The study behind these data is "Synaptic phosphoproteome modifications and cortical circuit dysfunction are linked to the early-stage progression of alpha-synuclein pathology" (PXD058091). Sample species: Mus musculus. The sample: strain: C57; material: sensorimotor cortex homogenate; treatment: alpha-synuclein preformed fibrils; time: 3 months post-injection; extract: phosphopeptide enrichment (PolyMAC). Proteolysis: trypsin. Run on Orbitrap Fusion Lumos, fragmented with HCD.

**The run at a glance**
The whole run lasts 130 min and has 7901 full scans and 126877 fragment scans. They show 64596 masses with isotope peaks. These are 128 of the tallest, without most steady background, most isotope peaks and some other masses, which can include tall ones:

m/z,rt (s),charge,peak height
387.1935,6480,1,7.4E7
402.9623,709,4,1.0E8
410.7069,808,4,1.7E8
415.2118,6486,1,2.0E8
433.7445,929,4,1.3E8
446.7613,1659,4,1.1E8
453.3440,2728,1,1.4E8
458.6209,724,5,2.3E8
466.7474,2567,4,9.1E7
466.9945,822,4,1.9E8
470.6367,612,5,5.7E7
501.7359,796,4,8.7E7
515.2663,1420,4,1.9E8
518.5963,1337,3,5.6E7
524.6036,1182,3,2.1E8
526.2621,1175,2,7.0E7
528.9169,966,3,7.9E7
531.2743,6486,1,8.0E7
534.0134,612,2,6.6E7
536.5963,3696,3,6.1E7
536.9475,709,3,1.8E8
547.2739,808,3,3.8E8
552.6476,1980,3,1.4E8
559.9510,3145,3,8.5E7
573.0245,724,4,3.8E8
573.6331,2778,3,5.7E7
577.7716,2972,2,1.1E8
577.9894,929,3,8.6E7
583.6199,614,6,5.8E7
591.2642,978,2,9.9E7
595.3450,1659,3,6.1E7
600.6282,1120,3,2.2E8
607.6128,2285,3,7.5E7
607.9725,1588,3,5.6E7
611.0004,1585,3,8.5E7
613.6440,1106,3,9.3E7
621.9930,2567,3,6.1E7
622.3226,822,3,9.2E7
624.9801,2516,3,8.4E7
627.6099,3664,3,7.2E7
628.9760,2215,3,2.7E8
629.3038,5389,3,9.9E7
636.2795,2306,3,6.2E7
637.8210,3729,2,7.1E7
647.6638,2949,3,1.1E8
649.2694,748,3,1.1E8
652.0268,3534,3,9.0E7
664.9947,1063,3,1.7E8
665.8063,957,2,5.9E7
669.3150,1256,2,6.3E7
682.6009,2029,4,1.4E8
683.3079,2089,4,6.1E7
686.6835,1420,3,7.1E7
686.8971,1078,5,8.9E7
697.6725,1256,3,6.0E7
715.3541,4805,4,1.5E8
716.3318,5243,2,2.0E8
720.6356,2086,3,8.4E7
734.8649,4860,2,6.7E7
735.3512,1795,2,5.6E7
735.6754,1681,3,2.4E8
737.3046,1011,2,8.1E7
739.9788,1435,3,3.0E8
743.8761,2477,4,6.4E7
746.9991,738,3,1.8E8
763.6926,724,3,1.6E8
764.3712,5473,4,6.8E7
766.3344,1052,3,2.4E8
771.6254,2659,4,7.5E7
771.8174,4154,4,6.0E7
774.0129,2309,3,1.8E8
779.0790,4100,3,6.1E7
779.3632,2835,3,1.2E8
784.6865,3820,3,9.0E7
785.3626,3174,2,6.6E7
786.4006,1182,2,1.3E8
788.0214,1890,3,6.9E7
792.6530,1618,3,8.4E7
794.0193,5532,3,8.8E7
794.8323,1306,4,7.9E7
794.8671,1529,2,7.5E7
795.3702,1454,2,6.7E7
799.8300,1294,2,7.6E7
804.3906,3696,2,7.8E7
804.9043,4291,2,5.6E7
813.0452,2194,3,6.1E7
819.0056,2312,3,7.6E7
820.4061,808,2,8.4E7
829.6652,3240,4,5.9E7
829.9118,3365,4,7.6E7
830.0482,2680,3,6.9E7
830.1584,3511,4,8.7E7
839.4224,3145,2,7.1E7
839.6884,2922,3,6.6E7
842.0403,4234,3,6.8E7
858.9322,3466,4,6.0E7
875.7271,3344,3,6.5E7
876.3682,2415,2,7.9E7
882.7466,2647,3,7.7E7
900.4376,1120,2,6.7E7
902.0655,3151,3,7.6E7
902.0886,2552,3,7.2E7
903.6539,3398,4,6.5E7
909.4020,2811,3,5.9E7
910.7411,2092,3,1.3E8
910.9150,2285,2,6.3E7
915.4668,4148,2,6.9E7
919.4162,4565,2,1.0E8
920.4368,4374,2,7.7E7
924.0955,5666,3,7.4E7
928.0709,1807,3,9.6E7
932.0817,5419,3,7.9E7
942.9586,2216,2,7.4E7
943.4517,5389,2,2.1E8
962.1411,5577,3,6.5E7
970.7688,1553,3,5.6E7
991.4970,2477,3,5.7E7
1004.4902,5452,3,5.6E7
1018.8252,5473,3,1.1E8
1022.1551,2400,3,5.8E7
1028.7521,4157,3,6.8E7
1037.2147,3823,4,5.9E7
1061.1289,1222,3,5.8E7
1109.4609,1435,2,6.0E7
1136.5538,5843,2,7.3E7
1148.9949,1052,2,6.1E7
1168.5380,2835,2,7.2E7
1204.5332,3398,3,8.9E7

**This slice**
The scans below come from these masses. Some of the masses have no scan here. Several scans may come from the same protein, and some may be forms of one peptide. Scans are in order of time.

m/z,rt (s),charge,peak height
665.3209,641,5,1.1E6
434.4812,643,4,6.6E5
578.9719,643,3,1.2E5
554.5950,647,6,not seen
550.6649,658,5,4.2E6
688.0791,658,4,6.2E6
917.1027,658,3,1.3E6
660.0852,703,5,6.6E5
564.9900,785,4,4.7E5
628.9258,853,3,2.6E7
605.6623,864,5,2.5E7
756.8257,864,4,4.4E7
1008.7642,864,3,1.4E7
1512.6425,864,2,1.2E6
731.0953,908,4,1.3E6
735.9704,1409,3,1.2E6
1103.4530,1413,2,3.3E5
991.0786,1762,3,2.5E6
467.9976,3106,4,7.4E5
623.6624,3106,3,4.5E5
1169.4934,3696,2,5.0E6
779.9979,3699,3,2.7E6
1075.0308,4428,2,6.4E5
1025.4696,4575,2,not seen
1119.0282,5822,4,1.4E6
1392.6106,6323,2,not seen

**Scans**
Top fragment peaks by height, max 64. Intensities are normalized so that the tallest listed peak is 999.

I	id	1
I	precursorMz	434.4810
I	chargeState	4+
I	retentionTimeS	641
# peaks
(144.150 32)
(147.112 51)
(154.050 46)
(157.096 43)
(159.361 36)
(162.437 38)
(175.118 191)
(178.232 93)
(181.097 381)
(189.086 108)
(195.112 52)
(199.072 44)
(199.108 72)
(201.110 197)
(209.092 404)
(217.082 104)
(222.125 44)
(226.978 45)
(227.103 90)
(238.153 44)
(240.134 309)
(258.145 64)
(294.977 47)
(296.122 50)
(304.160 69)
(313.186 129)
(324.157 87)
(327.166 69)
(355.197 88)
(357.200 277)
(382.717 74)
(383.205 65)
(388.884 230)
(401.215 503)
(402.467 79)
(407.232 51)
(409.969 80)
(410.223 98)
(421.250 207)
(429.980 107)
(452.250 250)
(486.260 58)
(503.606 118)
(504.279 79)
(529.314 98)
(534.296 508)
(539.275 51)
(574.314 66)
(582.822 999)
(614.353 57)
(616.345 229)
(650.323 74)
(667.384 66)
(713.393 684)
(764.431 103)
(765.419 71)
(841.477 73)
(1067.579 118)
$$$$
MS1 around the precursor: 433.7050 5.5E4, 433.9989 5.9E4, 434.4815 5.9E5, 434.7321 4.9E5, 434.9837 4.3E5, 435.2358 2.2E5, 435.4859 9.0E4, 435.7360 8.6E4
Match: EPSEKPPEKPSKPER, probability 99%
Source protein: Microtubule-associated protein 1A (Map1a, Q9QYR6)
Peaks accounted for:
y1 175.118
y2 304.160
y3 401.215
y3 2+ 201.110
y4 529.314
y5 616.345
y6 713.393
y6 2+ 357.200
y7 841.477
y7 2+ 421.250
y9 1067.579
y9 2+ 534.296
y10 2+ 582.822
y10 3+ 388.884
y13 3+ 503.606
b2 227.103
y3-H2O 383.205
y10-NH3 2+ 574.314
b2-H2O 209.092
b3-H2O 296.122
b6-H2O 650.323
a2 199.108
parent-H2O 4+ 429.980
int SE-CO 189.086
int PP 195.112
int SE-H2O 199.072
int SE 217.082
int EK-H2O 240.134
int EK 258.145
int KPS 313.186
int PPE 324.157
int EKP 355.197
int EKPP 452.250

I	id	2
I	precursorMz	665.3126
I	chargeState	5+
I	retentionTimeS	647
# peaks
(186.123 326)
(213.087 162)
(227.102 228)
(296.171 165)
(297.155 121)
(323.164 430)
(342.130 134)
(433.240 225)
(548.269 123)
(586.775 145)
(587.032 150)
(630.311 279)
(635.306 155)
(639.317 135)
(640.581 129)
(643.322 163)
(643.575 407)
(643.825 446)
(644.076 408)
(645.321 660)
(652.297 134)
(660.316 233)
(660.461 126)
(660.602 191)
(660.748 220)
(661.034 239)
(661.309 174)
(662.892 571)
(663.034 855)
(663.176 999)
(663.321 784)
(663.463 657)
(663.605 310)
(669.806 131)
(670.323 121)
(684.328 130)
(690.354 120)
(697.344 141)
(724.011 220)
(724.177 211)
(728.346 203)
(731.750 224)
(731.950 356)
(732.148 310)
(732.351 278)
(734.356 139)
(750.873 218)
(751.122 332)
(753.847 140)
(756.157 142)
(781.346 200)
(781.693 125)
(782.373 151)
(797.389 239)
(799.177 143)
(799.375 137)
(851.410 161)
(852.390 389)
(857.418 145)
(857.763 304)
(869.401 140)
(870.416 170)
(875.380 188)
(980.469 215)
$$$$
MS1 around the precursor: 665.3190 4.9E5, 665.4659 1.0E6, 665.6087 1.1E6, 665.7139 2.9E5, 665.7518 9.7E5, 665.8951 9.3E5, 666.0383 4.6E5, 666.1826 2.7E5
Match: (pyro)-QGKPEEEAKPDEQGQDEGKPEKQGKSDGEGK, probability 90%
Source protein: Transcription elongation factor A protein-like 3 (Tceal3, Q8R0A5)
Peaks accounted for:
y12 2+ 630.311
y22 3+ 781.693
b3 297.155
b6 652.297
b7 781.346
b8 852.390
b9 980.469
b12 2+ 661.309
b14 2+ 753.847
b16 2+ 875.380
y2-H2O 186.123

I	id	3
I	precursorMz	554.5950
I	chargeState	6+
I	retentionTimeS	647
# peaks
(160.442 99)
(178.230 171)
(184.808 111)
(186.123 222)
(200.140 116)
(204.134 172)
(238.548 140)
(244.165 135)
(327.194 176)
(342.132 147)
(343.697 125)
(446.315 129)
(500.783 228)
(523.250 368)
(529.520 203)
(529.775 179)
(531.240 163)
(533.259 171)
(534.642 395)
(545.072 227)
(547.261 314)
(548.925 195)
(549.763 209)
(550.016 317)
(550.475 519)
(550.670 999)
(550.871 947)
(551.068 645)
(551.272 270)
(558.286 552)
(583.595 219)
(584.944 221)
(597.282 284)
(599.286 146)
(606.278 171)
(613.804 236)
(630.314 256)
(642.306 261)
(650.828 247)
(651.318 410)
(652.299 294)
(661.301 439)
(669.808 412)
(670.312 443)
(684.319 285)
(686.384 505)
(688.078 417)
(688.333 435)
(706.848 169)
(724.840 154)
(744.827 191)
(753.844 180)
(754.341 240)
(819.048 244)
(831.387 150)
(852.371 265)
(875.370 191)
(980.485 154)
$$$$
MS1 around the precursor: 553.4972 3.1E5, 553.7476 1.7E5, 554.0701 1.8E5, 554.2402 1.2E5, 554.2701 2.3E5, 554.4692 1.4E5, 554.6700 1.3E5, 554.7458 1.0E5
The same neutral mass as scan 2, at another charge and at about the same time. Recurring here: scan 2's b6, b8, b9, b12 2+, b14 2+, b16 2+ and y12 2+.
Match: (pyro)-QGKPEEEAKPDEQGQDEGKPEKQGKSDGEGK, probability 90%
Source protein: Transcription elongation factor A protein-like 3 (Tceal3, Q8R0A5)
Peaks accounted for:
y2 204.134
y12 2+ 630.314
b5 523.250
b6 652.299
b8 852.371
b9 980.485
b12 2+ 661.301
b14 2+ 753.844
b16 2+ 875.370
y2-H2O 186.123
b14-H2O 2+ 744.827
parent 4+ 831.387
b14 2+ 13C 754.341

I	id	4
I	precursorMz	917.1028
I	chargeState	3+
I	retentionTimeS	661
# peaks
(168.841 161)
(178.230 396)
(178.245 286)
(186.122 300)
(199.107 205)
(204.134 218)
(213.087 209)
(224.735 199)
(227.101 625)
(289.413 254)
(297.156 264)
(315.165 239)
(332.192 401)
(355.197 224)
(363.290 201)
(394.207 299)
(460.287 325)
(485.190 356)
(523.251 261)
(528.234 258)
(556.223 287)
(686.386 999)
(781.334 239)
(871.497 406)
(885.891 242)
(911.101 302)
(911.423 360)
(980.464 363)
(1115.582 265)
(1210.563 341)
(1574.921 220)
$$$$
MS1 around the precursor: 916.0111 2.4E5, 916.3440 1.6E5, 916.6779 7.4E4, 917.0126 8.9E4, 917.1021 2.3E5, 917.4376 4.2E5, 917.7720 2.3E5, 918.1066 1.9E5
Relative to scan 3, this peptide measures about 573.24 Da lighter. The peaks in common include scan 3's b5, b9 and y2.
Match: (pyro)-QGKPEEEAKPDEQGQDEGKPEKQGK, probability 90%
Source protein: Transcription elongation factor A protein-like 3 (Tceal3, Q8R0A5)
Peaks accounted for:
y2 204.134
y3 332.192
y4 460.287
y6 686.386
y8 871.497
b3 297.156
b4 394.207
b5 523.251
b7 781.334
b9 980.464
y2-H2O 186.122
y3-NH3 315.165
parent-H2O 3+ 911.101
parent-NH3 3+ 911.423
int PE-CO 199.107
int PD 213.087
int PE 227.101
int KPE 355.197
int PEEE 485.190
int PEEEA 556.223

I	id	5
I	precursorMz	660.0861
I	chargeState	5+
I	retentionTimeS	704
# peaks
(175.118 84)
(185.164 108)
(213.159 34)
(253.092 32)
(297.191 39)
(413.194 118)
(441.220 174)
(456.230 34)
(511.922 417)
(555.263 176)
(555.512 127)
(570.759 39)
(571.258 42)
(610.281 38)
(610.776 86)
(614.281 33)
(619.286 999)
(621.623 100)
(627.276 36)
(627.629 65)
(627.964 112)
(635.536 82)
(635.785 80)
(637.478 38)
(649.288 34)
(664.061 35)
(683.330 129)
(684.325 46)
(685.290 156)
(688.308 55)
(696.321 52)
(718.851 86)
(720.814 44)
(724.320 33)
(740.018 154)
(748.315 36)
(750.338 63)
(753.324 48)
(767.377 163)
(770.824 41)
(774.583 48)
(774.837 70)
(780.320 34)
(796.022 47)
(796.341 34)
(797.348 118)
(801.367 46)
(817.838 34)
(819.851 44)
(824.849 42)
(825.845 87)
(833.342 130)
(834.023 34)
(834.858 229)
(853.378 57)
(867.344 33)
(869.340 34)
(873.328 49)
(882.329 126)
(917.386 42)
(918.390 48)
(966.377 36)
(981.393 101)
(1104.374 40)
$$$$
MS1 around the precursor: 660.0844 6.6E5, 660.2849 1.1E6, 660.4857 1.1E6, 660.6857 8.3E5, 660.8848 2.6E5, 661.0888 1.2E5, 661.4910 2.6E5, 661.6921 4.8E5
Match: GGSSEELHDS(ph)PRDNSDPAKPGNERQDHER, probability 60%; alternatively GGSS(ph)EELHDSPRDNSDPAKPGNERQDHER, probability 15%; alternatively GGS(ph)SEELHDSPRDNSDPAKPGNERQDHER, probability 10%; alternatively another sequence or form, probability 15%
Source protein: Hepatoma-derived growth factor-related protein 2 (Hdgfl2, Q3UMU9)
Peaks accounted for (top candidate):
y1 175.118
y3 441.220
y9 2+ 570.759
y10 2+ 619.286
y10 3+ 413.194
y11 2+ 683.330
y12 2+ 718.851
y13 2+ 767.377
y13 3+ 511.922
y19 3+ 740.018
y21 3+ 834.023
b8 797.348
b16 2+ 882.329
b18 2+ 966.377
y10-H2O 2+ 610.281
y10-NH3 2+ 610.776
b10-H3PO4 981.393
b16-H3PO4 2+ 833.342
b16-H2O 2+ 873.328
b18-H3PO4 2+ 917.386
parent 4+ 824.849
int HD 253.092
int PAK 297.191
int PRDNSD 685.290
y9 2+ 13C 571.258

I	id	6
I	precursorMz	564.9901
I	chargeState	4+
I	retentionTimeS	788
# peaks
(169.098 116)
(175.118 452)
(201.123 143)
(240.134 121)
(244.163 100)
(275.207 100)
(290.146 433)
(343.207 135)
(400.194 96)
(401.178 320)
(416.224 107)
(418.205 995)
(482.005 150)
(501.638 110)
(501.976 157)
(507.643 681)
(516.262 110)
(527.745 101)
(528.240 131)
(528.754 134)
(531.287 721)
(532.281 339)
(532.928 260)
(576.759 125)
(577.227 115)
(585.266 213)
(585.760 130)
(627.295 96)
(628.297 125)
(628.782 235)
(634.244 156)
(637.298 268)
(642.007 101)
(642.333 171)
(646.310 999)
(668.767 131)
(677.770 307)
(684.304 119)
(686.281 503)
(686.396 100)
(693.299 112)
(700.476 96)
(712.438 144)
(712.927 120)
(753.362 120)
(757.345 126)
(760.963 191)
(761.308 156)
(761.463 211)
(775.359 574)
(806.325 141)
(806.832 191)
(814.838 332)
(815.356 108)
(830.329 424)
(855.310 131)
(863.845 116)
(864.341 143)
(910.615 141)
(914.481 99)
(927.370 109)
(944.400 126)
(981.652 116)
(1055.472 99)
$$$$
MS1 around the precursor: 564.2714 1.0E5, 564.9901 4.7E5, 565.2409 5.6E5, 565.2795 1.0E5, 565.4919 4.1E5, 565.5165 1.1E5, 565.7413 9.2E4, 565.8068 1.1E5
Match: TDRGTDDS(ph)PKNSQEDLQDR, probability 90%
Source protein: Transcription elongation factor A protein-like 3 (Tceal3, Q8R0A5) (or a close relative)
Peaks accounted for:
y1 175.118
y2 290.146
y3 418.205
y4 531.287
y5 646.310
y6 775.359
b7 761.308
b10 2+ 577.227
b11 2+ 634.244
b12 2+ 677.770
b14 2+ 806.325
b15 2+ 863.845
y3-H2O 400.194
y3-NH3 401.178
y5-H2O 628.297
y6-H2O 757.345
b8-H3PO4 830.329
b9-H3PO4 927.370
b10-H3PO4 1055.472
b10-H3PO4 2+ 528.240
b11-H3PO4 2+ 585.266
b12-H3PO4 2+ 628.782
b12-H2O 2+ 668.767
b15-H3PO4 2+ 814.838
b15-NH3 2+ 855.310
b14 2+ 13C 806.832
b15 2+ 13C 864.341

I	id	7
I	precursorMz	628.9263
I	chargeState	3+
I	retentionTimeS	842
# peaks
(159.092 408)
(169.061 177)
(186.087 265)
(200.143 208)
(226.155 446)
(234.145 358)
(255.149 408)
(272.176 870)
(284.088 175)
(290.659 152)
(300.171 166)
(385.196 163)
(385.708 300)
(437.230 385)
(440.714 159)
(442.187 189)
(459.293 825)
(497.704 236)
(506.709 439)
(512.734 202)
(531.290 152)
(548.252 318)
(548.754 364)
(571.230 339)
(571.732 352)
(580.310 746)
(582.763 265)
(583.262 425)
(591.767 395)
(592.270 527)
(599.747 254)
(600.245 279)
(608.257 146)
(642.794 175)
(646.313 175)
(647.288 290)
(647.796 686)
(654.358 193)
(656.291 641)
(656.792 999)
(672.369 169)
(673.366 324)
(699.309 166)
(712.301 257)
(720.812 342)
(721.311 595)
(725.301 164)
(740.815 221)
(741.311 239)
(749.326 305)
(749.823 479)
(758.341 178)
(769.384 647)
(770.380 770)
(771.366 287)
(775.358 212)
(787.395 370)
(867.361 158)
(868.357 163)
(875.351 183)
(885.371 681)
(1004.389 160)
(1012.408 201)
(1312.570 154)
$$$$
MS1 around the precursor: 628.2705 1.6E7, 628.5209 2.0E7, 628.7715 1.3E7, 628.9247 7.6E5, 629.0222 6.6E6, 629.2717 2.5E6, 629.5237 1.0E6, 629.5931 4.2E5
Match: GTDDS(ph)PKNSQEDLQDR, probability 40%; alternatively GTDDSPKNS(ph)QEDLQDR, probability 35%; alternatively GT(ph)DDSPKNSQEDLQDR, probability 10%
Source protein: Transcription elongation factor A protein-like 3 (Tceal3, Q8R0A5) (or a close relative)
Peaks accounted for (top candidate):
y4 531.290
y5 646.313
y6 775.358
y6-NH3 758.341
b11-H3PO4 2+ 571.230
b14-H3PO4 2+ 749.326
b11-H3PO4 2+ 13C 571.732
b14-H3PO4 2+ 13C 749.823

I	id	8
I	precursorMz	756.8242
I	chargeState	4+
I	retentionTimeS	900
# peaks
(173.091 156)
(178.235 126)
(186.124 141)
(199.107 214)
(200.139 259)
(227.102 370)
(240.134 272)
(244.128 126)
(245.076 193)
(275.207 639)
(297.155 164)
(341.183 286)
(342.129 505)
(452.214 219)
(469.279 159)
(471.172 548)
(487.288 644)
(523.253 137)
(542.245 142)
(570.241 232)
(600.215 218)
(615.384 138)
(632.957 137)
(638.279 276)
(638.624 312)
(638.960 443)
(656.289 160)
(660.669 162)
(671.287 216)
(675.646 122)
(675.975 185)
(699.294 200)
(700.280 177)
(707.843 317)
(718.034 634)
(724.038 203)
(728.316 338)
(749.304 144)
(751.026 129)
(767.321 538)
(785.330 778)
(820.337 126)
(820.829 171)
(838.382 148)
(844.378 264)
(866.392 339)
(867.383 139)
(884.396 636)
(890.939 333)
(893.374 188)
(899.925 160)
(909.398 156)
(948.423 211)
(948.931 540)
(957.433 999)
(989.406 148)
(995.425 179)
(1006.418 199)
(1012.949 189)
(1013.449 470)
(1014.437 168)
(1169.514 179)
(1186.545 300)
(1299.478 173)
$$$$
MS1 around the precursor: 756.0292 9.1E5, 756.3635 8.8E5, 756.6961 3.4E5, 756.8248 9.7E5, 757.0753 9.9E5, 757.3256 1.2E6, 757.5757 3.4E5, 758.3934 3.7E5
Match: EGKPEDEVEPEDEEKS(ph)DEEEKPDKK, probability 90%
Source protein: a variant or close relative of Transcription elongation factor A protein-like 3 (Tceal3, Q8R0A5)
Peaks accounted for:
y2 275.207
y4 487.288
y5 615.384
y14 2+ 893.374
y16 2+ 1006.418
y16 3+ 671.287
b6 656.289
b7 785.330
b8 884.396
b9 1013.449
y4-H2O 469.279
y10-H3PO4 1186.545
y14-H3PO4 2+ 844.378
y16-H3PO4 2+ 957.433
b3-H2O 297.155
b5-H2O 523.253
b6-H2O 638.279
b7-H2O 767.321
b8-H2O 866.392
b8-NH3 867.383
b9-H2O 995.425
int GK 186.124
int PE-CO 199.107
int PE 227.102
int DK 244.128
int ED 245.076
int KPD 341.183
int PED 342.129
int PEDE 471.172
int PEDEV 570.241
int PEDEE 600.215

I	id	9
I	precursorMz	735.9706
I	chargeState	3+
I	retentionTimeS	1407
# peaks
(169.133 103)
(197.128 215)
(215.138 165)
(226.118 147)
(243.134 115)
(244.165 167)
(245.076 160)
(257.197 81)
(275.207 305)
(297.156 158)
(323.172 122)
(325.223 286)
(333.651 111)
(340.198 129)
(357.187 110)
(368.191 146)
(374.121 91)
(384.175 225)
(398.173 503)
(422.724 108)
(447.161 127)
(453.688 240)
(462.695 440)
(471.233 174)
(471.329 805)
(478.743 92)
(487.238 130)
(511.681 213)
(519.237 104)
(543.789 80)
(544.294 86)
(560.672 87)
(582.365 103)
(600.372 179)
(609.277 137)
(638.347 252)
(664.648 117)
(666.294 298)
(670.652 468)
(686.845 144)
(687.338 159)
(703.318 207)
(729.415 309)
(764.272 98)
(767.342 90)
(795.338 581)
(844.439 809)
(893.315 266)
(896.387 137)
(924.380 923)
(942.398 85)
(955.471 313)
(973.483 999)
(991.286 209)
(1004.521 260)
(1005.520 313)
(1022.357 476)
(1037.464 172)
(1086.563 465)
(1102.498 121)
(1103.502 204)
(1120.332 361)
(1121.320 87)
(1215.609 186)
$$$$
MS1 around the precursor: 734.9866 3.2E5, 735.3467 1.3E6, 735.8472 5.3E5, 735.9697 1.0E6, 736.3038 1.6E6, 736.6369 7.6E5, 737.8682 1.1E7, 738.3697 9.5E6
Match: AERGGS(ph)S(ph)GEELEDEEPVKK, probability 99%
Source protein: Hepatoma-derived growth factor-related protein 2 (Hdgfl2, Q3UMU9)
Peaks accounted for:
y2 275.207
y4 471.329
y5 600.372
y6 729.415
y7 844.439
y7 2+ 422.724
y8 973.483
y9 1086.563
y9 2+ 543.789
y10 1215.609
b3 357.187
b5 471.233
b9 991.286
b10 1120.332
b10 2+ 560.672
y2-H2O 257.197
y5-H2O 582.365
y8-H2O 955.471
b8-H3PO4 764.272
b9-H3PO4 893.315
b9-H3PO4 2+ 447.161
b10-H3PO4 1022.357
b10-H3PO4 2+ 511.681
int PV-CO 169.133
int PV 197.128
int EL-CO 215.138
int EL 243.134
int ED 245.076
int PVK 325.223
int EDE 374.121
y9 2+ 13C 544.294

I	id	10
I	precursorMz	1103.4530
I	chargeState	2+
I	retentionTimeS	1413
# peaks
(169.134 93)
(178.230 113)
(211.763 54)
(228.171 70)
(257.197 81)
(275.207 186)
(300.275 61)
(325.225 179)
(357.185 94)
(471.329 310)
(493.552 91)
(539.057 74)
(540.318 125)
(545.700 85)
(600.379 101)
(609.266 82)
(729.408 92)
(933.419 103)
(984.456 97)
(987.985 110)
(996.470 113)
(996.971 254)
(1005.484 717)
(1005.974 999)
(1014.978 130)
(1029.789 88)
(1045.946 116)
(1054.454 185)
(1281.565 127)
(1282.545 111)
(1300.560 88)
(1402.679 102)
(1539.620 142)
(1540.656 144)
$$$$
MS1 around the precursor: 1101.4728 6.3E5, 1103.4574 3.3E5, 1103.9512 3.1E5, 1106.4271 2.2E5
The same neutral mass as scan 9, at another charge and at about the same time. Recurring here: that scan's b3, y2, y4, y5 and y6.
Match: AERGGS(ph)S(ph)GEELEDEEPVKK, probability 90%
Source protein: Hepatoma-derived growth factor-related protein 2 (Hdgfl2, Q3UMU9)
Peaks accounted for:
y2 275.207
y4 471.329
y5 600.379
y6 729.408
b3 357.185
y2-H2O 257.197
parent-H3PO4 2+ 1054.454

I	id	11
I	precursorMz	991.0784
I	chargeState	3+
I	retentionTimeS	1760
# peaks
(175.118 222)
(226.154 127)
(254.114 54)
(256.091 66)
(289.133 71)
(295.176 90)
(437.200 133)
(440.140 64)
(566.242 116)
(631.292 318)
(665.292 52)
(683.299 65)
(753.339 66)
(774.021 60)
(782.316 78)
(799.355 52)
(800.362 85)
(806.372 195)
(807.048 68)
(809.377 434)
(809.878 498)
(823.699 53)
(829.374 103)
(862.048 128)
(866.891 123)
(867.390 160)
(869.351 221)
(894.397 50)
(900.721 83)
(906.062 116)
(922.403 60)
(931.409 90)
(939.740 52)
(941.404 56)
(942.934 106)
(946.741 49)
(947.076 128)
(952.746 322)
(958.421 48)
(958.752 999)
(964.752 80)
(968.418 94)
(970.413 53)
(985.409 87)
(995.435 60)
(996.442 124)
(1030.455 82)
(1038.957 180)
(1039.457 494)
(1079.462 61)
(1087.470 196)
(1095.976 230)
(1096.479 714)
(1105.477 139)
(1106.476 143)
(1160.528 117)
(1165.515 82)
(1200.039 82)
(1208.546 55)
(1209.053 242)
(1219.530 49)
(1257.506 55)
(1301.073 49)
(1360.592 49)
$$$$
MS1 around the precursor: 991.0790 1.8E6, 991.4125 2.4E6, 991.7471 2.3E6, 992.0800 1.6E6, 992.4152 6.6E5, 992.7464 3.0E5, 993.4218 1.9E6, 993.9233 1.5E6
Match: GTDDS(ph)PKNSQEDLQDRHVSSEEMMR, probability 80%; alternatively GT(ph)DDSPKNSQEDLQDRHVSSEEMMR, probability 20%
Source protein: Transcription elongation factor A protein-like 3 (Tceal3, Q8R0A5) (or a close relative)
Peaks accounted for (top candidate):
y1 175.118
y3 437.200
y4 566.242
y6 782.316
y7 869.351
y8 968.418
y9 1105.477
y10 2+ 631.292
y13 2+ 809.377
y14 2+ 866.891
y15 2+ 931.409
y16 2+ 995.435
y17 2+ 1038.957
y18 2+ 1095.976
y20 2+ 1208.546
y2-NH3 289.133
y9-H2O 1087.470
y15-H2O 2+ 922.403
y20-NH3 2+ 1200.039
b3-H2O 256.091
b7-H3PO4 683.299
parent-H3PO4 3+ 958.421
parent-NH3 3+ 985.409
y13 2+ 13C 809.878
y14 2+ 13C 867.390
y9 13C 1106.476

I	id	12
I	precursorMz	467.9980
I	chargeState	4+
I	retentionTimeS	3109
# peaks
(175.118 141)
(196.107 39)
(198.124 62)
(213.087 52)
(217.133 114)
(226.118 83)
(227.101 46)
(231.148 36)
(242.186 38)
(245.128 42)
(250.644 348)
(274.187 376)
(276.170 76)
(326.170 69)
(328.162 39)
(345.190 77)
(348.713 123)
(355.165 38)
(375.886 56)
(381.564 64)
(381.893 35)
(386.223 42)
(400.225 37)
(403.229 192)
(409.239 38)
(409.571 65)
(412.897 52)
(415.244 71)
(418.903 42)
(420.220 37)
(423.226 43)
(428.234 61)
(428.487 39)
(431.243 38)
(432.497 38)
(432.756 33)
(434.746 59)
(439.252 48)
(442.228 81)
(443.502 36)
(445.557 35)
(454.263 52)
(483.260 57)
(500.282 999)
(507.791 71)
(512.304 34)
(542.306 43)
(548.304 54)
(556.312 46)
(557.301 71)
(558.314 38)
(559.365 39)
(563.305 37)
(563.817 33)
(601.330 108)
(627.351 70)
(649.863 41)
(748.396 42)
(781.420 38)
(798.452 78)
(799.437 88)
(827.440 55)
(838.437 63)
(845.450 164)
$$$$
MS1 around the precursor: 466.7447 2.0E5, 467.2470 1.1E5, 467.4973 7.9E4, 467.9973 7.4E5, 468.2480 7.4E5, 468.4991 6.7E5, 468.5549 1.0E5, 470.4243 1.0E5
Match: KFS(ph)KPDLKPFTPEVR, probability 99%
Source protein: Microtubule-associated protein 1A (Map1a, Q9QYR6)
Peaks accounted for:
y1 175.118
y2 274.187
y3 403.229
y4 500.282
y4 2+ 250.644
y5 601.330
y6 748.396
y7 845.450
y7 2+ 423.226
y11 2+ 649.863
b2 276.170
y7-H2O 827.440
b3-H3PO4 345.190
b7-H3PO4 798.452
b9-H3PO4 2+ 512.304
parent-H3PO4 4+ 443.502
int PD 213.087
int PF-CO 217.133
int PE 227.101
int LK 242.186
int PF 245.128
int PDL 326.170
int KPDL 454.263

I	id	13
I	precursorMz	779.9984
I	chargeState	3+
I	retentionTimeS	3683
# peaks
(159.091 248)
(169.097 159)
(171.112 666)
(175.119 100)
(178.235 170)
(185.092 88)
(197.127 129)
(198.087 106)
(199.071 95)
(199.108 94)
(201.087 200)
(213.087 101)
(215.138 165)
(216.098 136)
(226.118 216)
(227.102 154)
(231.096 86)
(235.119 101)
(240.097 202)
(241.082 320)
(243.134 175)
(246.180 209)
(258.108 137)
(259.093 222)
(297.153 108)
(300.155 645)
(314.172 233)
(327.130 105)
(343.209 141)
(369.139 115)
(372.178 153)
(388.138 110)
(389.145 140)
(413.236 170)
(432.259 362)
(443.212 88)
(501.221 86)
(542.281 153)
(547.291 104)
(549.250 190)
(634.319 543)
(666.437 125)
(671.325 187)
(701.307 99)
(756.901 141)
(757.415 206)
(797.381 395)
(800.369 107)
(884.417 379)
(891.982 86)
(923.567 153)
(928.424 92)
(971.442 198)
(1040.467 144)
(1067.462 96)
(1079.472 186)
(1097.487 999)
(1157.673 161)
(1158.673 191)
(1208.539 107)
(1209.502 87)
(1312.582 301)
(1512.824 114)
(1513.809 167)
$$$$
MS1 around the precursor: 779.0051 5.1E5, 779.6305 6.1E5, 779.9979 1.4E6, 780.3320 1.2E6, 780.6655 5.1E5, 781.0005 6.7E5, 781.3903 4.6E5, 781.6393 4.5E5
Match: VAELEEEQSQGS(ph)SSYSDWVK, probability 98%
Source protein: Microtubule-associated protein 1A (Map1a, Q9QYR6)
Peaks accounted for:
y2 246.180
y3 432.259
y4 547.291
y5 634.319
y6 797.381
y7 884.417
y8 971.442
b2 171.112
b3 300.155
b4 413.236
b5 542.281
b6 671.325
b7 800.369
b8 928.424
y9-H3PO4 1040.467
y10-H3PO4 1097.487
y10-H3PO4 2+ 549.250
y12-H3PO4 1312.582
int QS-H2O 198.087
int AE 201.087
int EL-CO 215.138
int QS 216.098
int EE-CO 231.096
int EQ-H2O 240.097
int EE-H2O 241.082
int EL 243.134
int EQ 258.108
int EE 259.093
int AEL 314.172
int ELE 372.178
int EEE 388.138
int SDW 389.145
int AELE 443.212
int ELEE 501.221
immonium W 159.091

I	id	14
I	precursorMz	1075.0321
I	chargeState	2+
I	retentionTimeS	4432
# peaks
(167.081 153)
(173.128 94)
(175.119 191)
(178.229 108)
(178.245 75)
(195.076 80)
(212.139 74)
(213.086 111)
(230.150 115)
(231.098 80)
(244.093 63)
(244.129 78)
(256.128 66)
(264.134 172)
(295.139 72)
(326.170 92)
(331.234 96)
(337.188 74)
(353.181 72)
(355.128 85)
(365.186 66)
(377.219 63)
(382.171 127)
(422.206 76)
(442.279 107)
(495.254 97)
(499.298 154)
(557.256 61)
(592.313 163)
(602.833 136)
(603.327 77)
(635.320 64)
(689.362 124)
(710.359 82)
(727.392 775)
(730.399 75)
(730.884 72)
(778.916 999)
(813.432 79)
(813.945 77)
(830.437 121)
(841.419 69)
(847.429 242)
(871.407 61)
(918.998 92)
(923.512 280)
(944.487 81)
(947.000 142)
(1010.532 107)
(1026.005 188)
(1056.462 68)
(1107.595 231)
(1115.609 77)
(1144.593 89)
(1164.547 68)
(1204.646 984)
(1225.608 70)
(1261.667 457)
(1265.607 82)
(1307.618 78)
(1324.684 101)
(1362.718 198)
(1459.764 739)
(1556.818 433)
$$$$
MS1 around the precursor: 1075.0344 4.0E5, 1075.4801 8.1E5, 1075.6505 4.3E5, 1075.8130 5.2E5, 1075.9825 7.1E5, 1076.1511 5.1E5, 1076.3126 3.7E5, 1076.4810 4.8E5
Match: ASGPLS(ph)PPTGPPSPVPMGPAVR, probability 95%
Source protein: Tuberin (Tsc2, Q61037)
Peaks accounted for:
y1 175.119
y4 442.279
y5 499.298
y7 727.392
y9 923.512
y10 1010.532
y11 1107.595
y12 1204.646
y12 2+ 602.833
y13 1261.667
y14 1362.718
y15 1459.764
y15 2+ 730.399
y16 1556.818
y16 2+ 778.916
y7-NH3 710.359
y17-H3PO4 2+ 813.432
y20-H3PO4 2+ 947.000
b4-H2O 295.139
b6-H3PO4 495.254
b7-H3PO4 592.313
b8-H3PO4 689.362
b10-H3PO4 847.429
b11-H3PO4 944.487
b14-H3PO4 1225.608
b15-H3PO4 1324.684
int PTG 256.128
int PPTG 353.181

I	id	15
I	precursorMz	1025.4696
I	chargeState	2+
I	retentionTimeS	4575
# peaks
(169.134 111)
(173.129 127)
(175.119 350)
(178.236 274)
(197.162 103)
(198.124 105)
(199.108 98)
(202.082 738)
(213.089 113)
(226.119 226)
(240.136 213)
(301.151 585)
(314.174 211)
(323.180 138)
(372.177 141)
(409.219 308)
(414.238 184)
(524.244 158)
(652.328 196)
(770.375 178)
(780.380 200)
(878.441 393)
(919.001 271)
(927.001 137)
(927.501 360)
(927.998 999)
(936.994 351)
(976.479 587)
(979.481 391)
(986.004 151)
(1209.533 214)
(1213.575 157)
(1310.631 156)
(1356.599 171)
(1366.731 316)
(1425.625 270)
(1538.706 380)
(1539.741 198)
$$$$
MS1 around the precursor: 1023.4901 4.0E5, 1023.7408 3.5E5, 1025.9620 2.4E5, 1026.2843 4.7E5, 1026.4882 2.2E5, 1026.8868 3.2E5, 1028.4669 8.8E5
Match: SNVLLS(ph)FDDTPEKDSFR, probability 90%
Source protein: Tuberin (Tsc2, Q61037)
Peaks accounted for:
y1 175.119
y3 409.219
y4 524.244
y7 878.441
y8 979.481
y10 1209.533
y11 1356.599
b2 202.082
b3 301.151
b4 414.238
y12-H3PO4 1425.625
y13-H3PO4 1538.706
parent-H3PO4 2+ 976.479
int TP 199.108

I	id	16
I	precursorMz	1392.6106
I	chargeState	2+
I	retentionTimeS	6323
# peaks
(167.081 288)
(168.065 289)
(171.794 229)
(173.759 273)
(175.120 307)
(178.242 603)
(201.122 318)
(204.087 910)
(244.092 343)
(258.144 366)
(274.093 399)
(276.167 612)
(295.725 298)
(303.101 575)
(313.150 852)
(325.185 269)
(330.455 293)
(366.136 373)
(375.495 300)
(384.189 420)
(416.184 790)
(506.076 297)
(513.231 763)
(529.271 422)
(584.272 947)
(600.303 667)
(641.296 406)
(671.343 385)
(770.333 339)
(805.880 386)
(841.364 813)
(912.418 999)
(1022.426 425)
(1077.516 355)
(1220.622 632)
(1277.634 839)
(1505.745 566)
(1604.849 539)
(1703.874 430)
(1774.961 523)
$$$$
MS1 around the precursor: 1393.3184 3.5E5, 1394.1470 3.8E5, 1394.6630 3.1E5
Match: (ac)-MELLAAAFSAAC(cam)AVDHDSSTSESDTR, probability 90%
Source protein: Isoform 2 of Ephexin-1 (Ngef, Q8CHT1-2)
Peaks accounted for:
y1 175.120
y2 276.167
b2 303.101
b3 416.184
b4 529.271
b5 600.303
b6 671.343

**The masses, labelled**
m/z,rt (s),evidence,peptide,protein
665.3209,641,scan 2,(pyro)-QGKPEEEAKPDEQGQDEGKPEKQGKSDGEGK,Tceal3
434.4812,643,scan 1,EPSEKPPEKPSKPER,Map1a
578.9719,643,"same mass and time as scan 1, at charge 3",EPSEKPPEKPSKPER,Map1a
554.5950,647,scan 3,(pyro)-QGKPEEEAKPDEQGQDEGKPEKQGKSDGEGK,Tceal3
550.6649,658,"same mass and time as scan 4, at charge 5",(pyro)-QGKPEEEAKPDEQGQDEGKPEKQGK,Tceal3
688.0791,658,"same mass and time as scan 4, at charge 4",(pyro)-QGKPEEEAKPDEQGQDEGKPEKQGK,Tceal3
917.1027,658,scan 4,(pyro)-QGKPEEEAKPDEQGQDEGKPEKQGK,Tceal3
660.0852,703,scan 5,GGSSEELHDS(ph)PRDNSDPAKPGNERQDHER (site uncertain),Hdgfl2
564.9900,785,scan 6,TDRGTDDS(ph)PKNSQEDLQDR,Tceal3 (or a close relative)
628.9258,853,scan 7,GTDDS(ph)PKNSQEDLQDR (site uncertain),Tceal3 (or a close relative)
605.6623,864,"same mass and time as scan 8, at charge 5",EGKPEDEVEPEDEEKS(ph)DEEEKPDKK,a variant or close relative of Tceal3
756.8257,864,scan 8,EGKPEDEVEPEDEEKS(ph)DEEEKPDKK,a variant or close relative of Tceal3
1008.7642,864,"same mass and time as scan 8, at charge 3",EGKPEDEVEPEDEEKS(ph)DEEEKPDKK,a variant or close relative of Tceal3
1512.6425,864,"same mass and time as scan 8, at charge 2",EGKPEDEVEPEDEEKS(ph)DEEEKPDKK,a variant or close relative of Tceal3
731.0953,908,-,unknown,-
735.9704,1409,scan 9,AERGGS(ph)S(ph)GEELEDEEPVKK,Hdgfl2
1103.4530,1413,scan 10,AERGGS(ph)S(ph)GEELEDEEPVKK,Hdgfl2
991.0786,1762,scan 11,GTDDS(ph)PKNSQEDLQDRHVSSEEMMR (site uncertain),Tceal3 (or a close relative)
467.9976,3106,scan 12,KFS(ph)KPDLKPFTPEVR,Map1a
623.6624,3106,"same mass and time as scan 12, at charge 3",KFS(ph)KPDLKPFTPEVR,Map1a
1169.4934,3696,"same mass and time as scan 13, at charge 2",VAELEEEQSQGS(ph)SSYSDWVK,Map1a
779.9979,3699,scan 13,VAELEEEQSQGS(ph)SSYSDWVK,Map1a
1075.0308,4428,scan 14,ASGPLS(ph)PPTGPPSPVPMGPAVR,Tsc2
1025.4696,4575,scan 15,SNVLLS(ph)FDDTPEKDSFR,Tsc2
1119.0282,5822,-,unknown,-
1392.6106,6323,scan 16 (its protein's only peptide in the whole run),(ac)-MELLAAAFSAAC(cam)AVDHDSSTSESDTR,Ngef (rests on one peptide)

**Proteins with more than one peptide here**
- Scans 1, 12 and 13: 3 peptides of Microtubule-associated protein 1A (Map1a, Q9QYR6). These scans cover residues 106-125, 365-379 and 458-472 of its 2776 residues.
- Scans 2, 3, 4, 6, 7, 8 and 11: 6 peptides of Transcription elongation factor A protein-like 3 (Tceal3, Q8R0A5) or of its close relatives.
- Scans 5, 9 and 10: 2 peptides of Hepatoma-derived growth factor-related protein 2 (Hdgfl2, Q3UMU9). These scans cover residues 361-379 and 626-654 of its 669 residues.
- Scans 14 and 15: 2 peptides of Tuberin (Tsc2, Q61037). These scans cover residues 659-680 and 918-934 of its 1814 residues.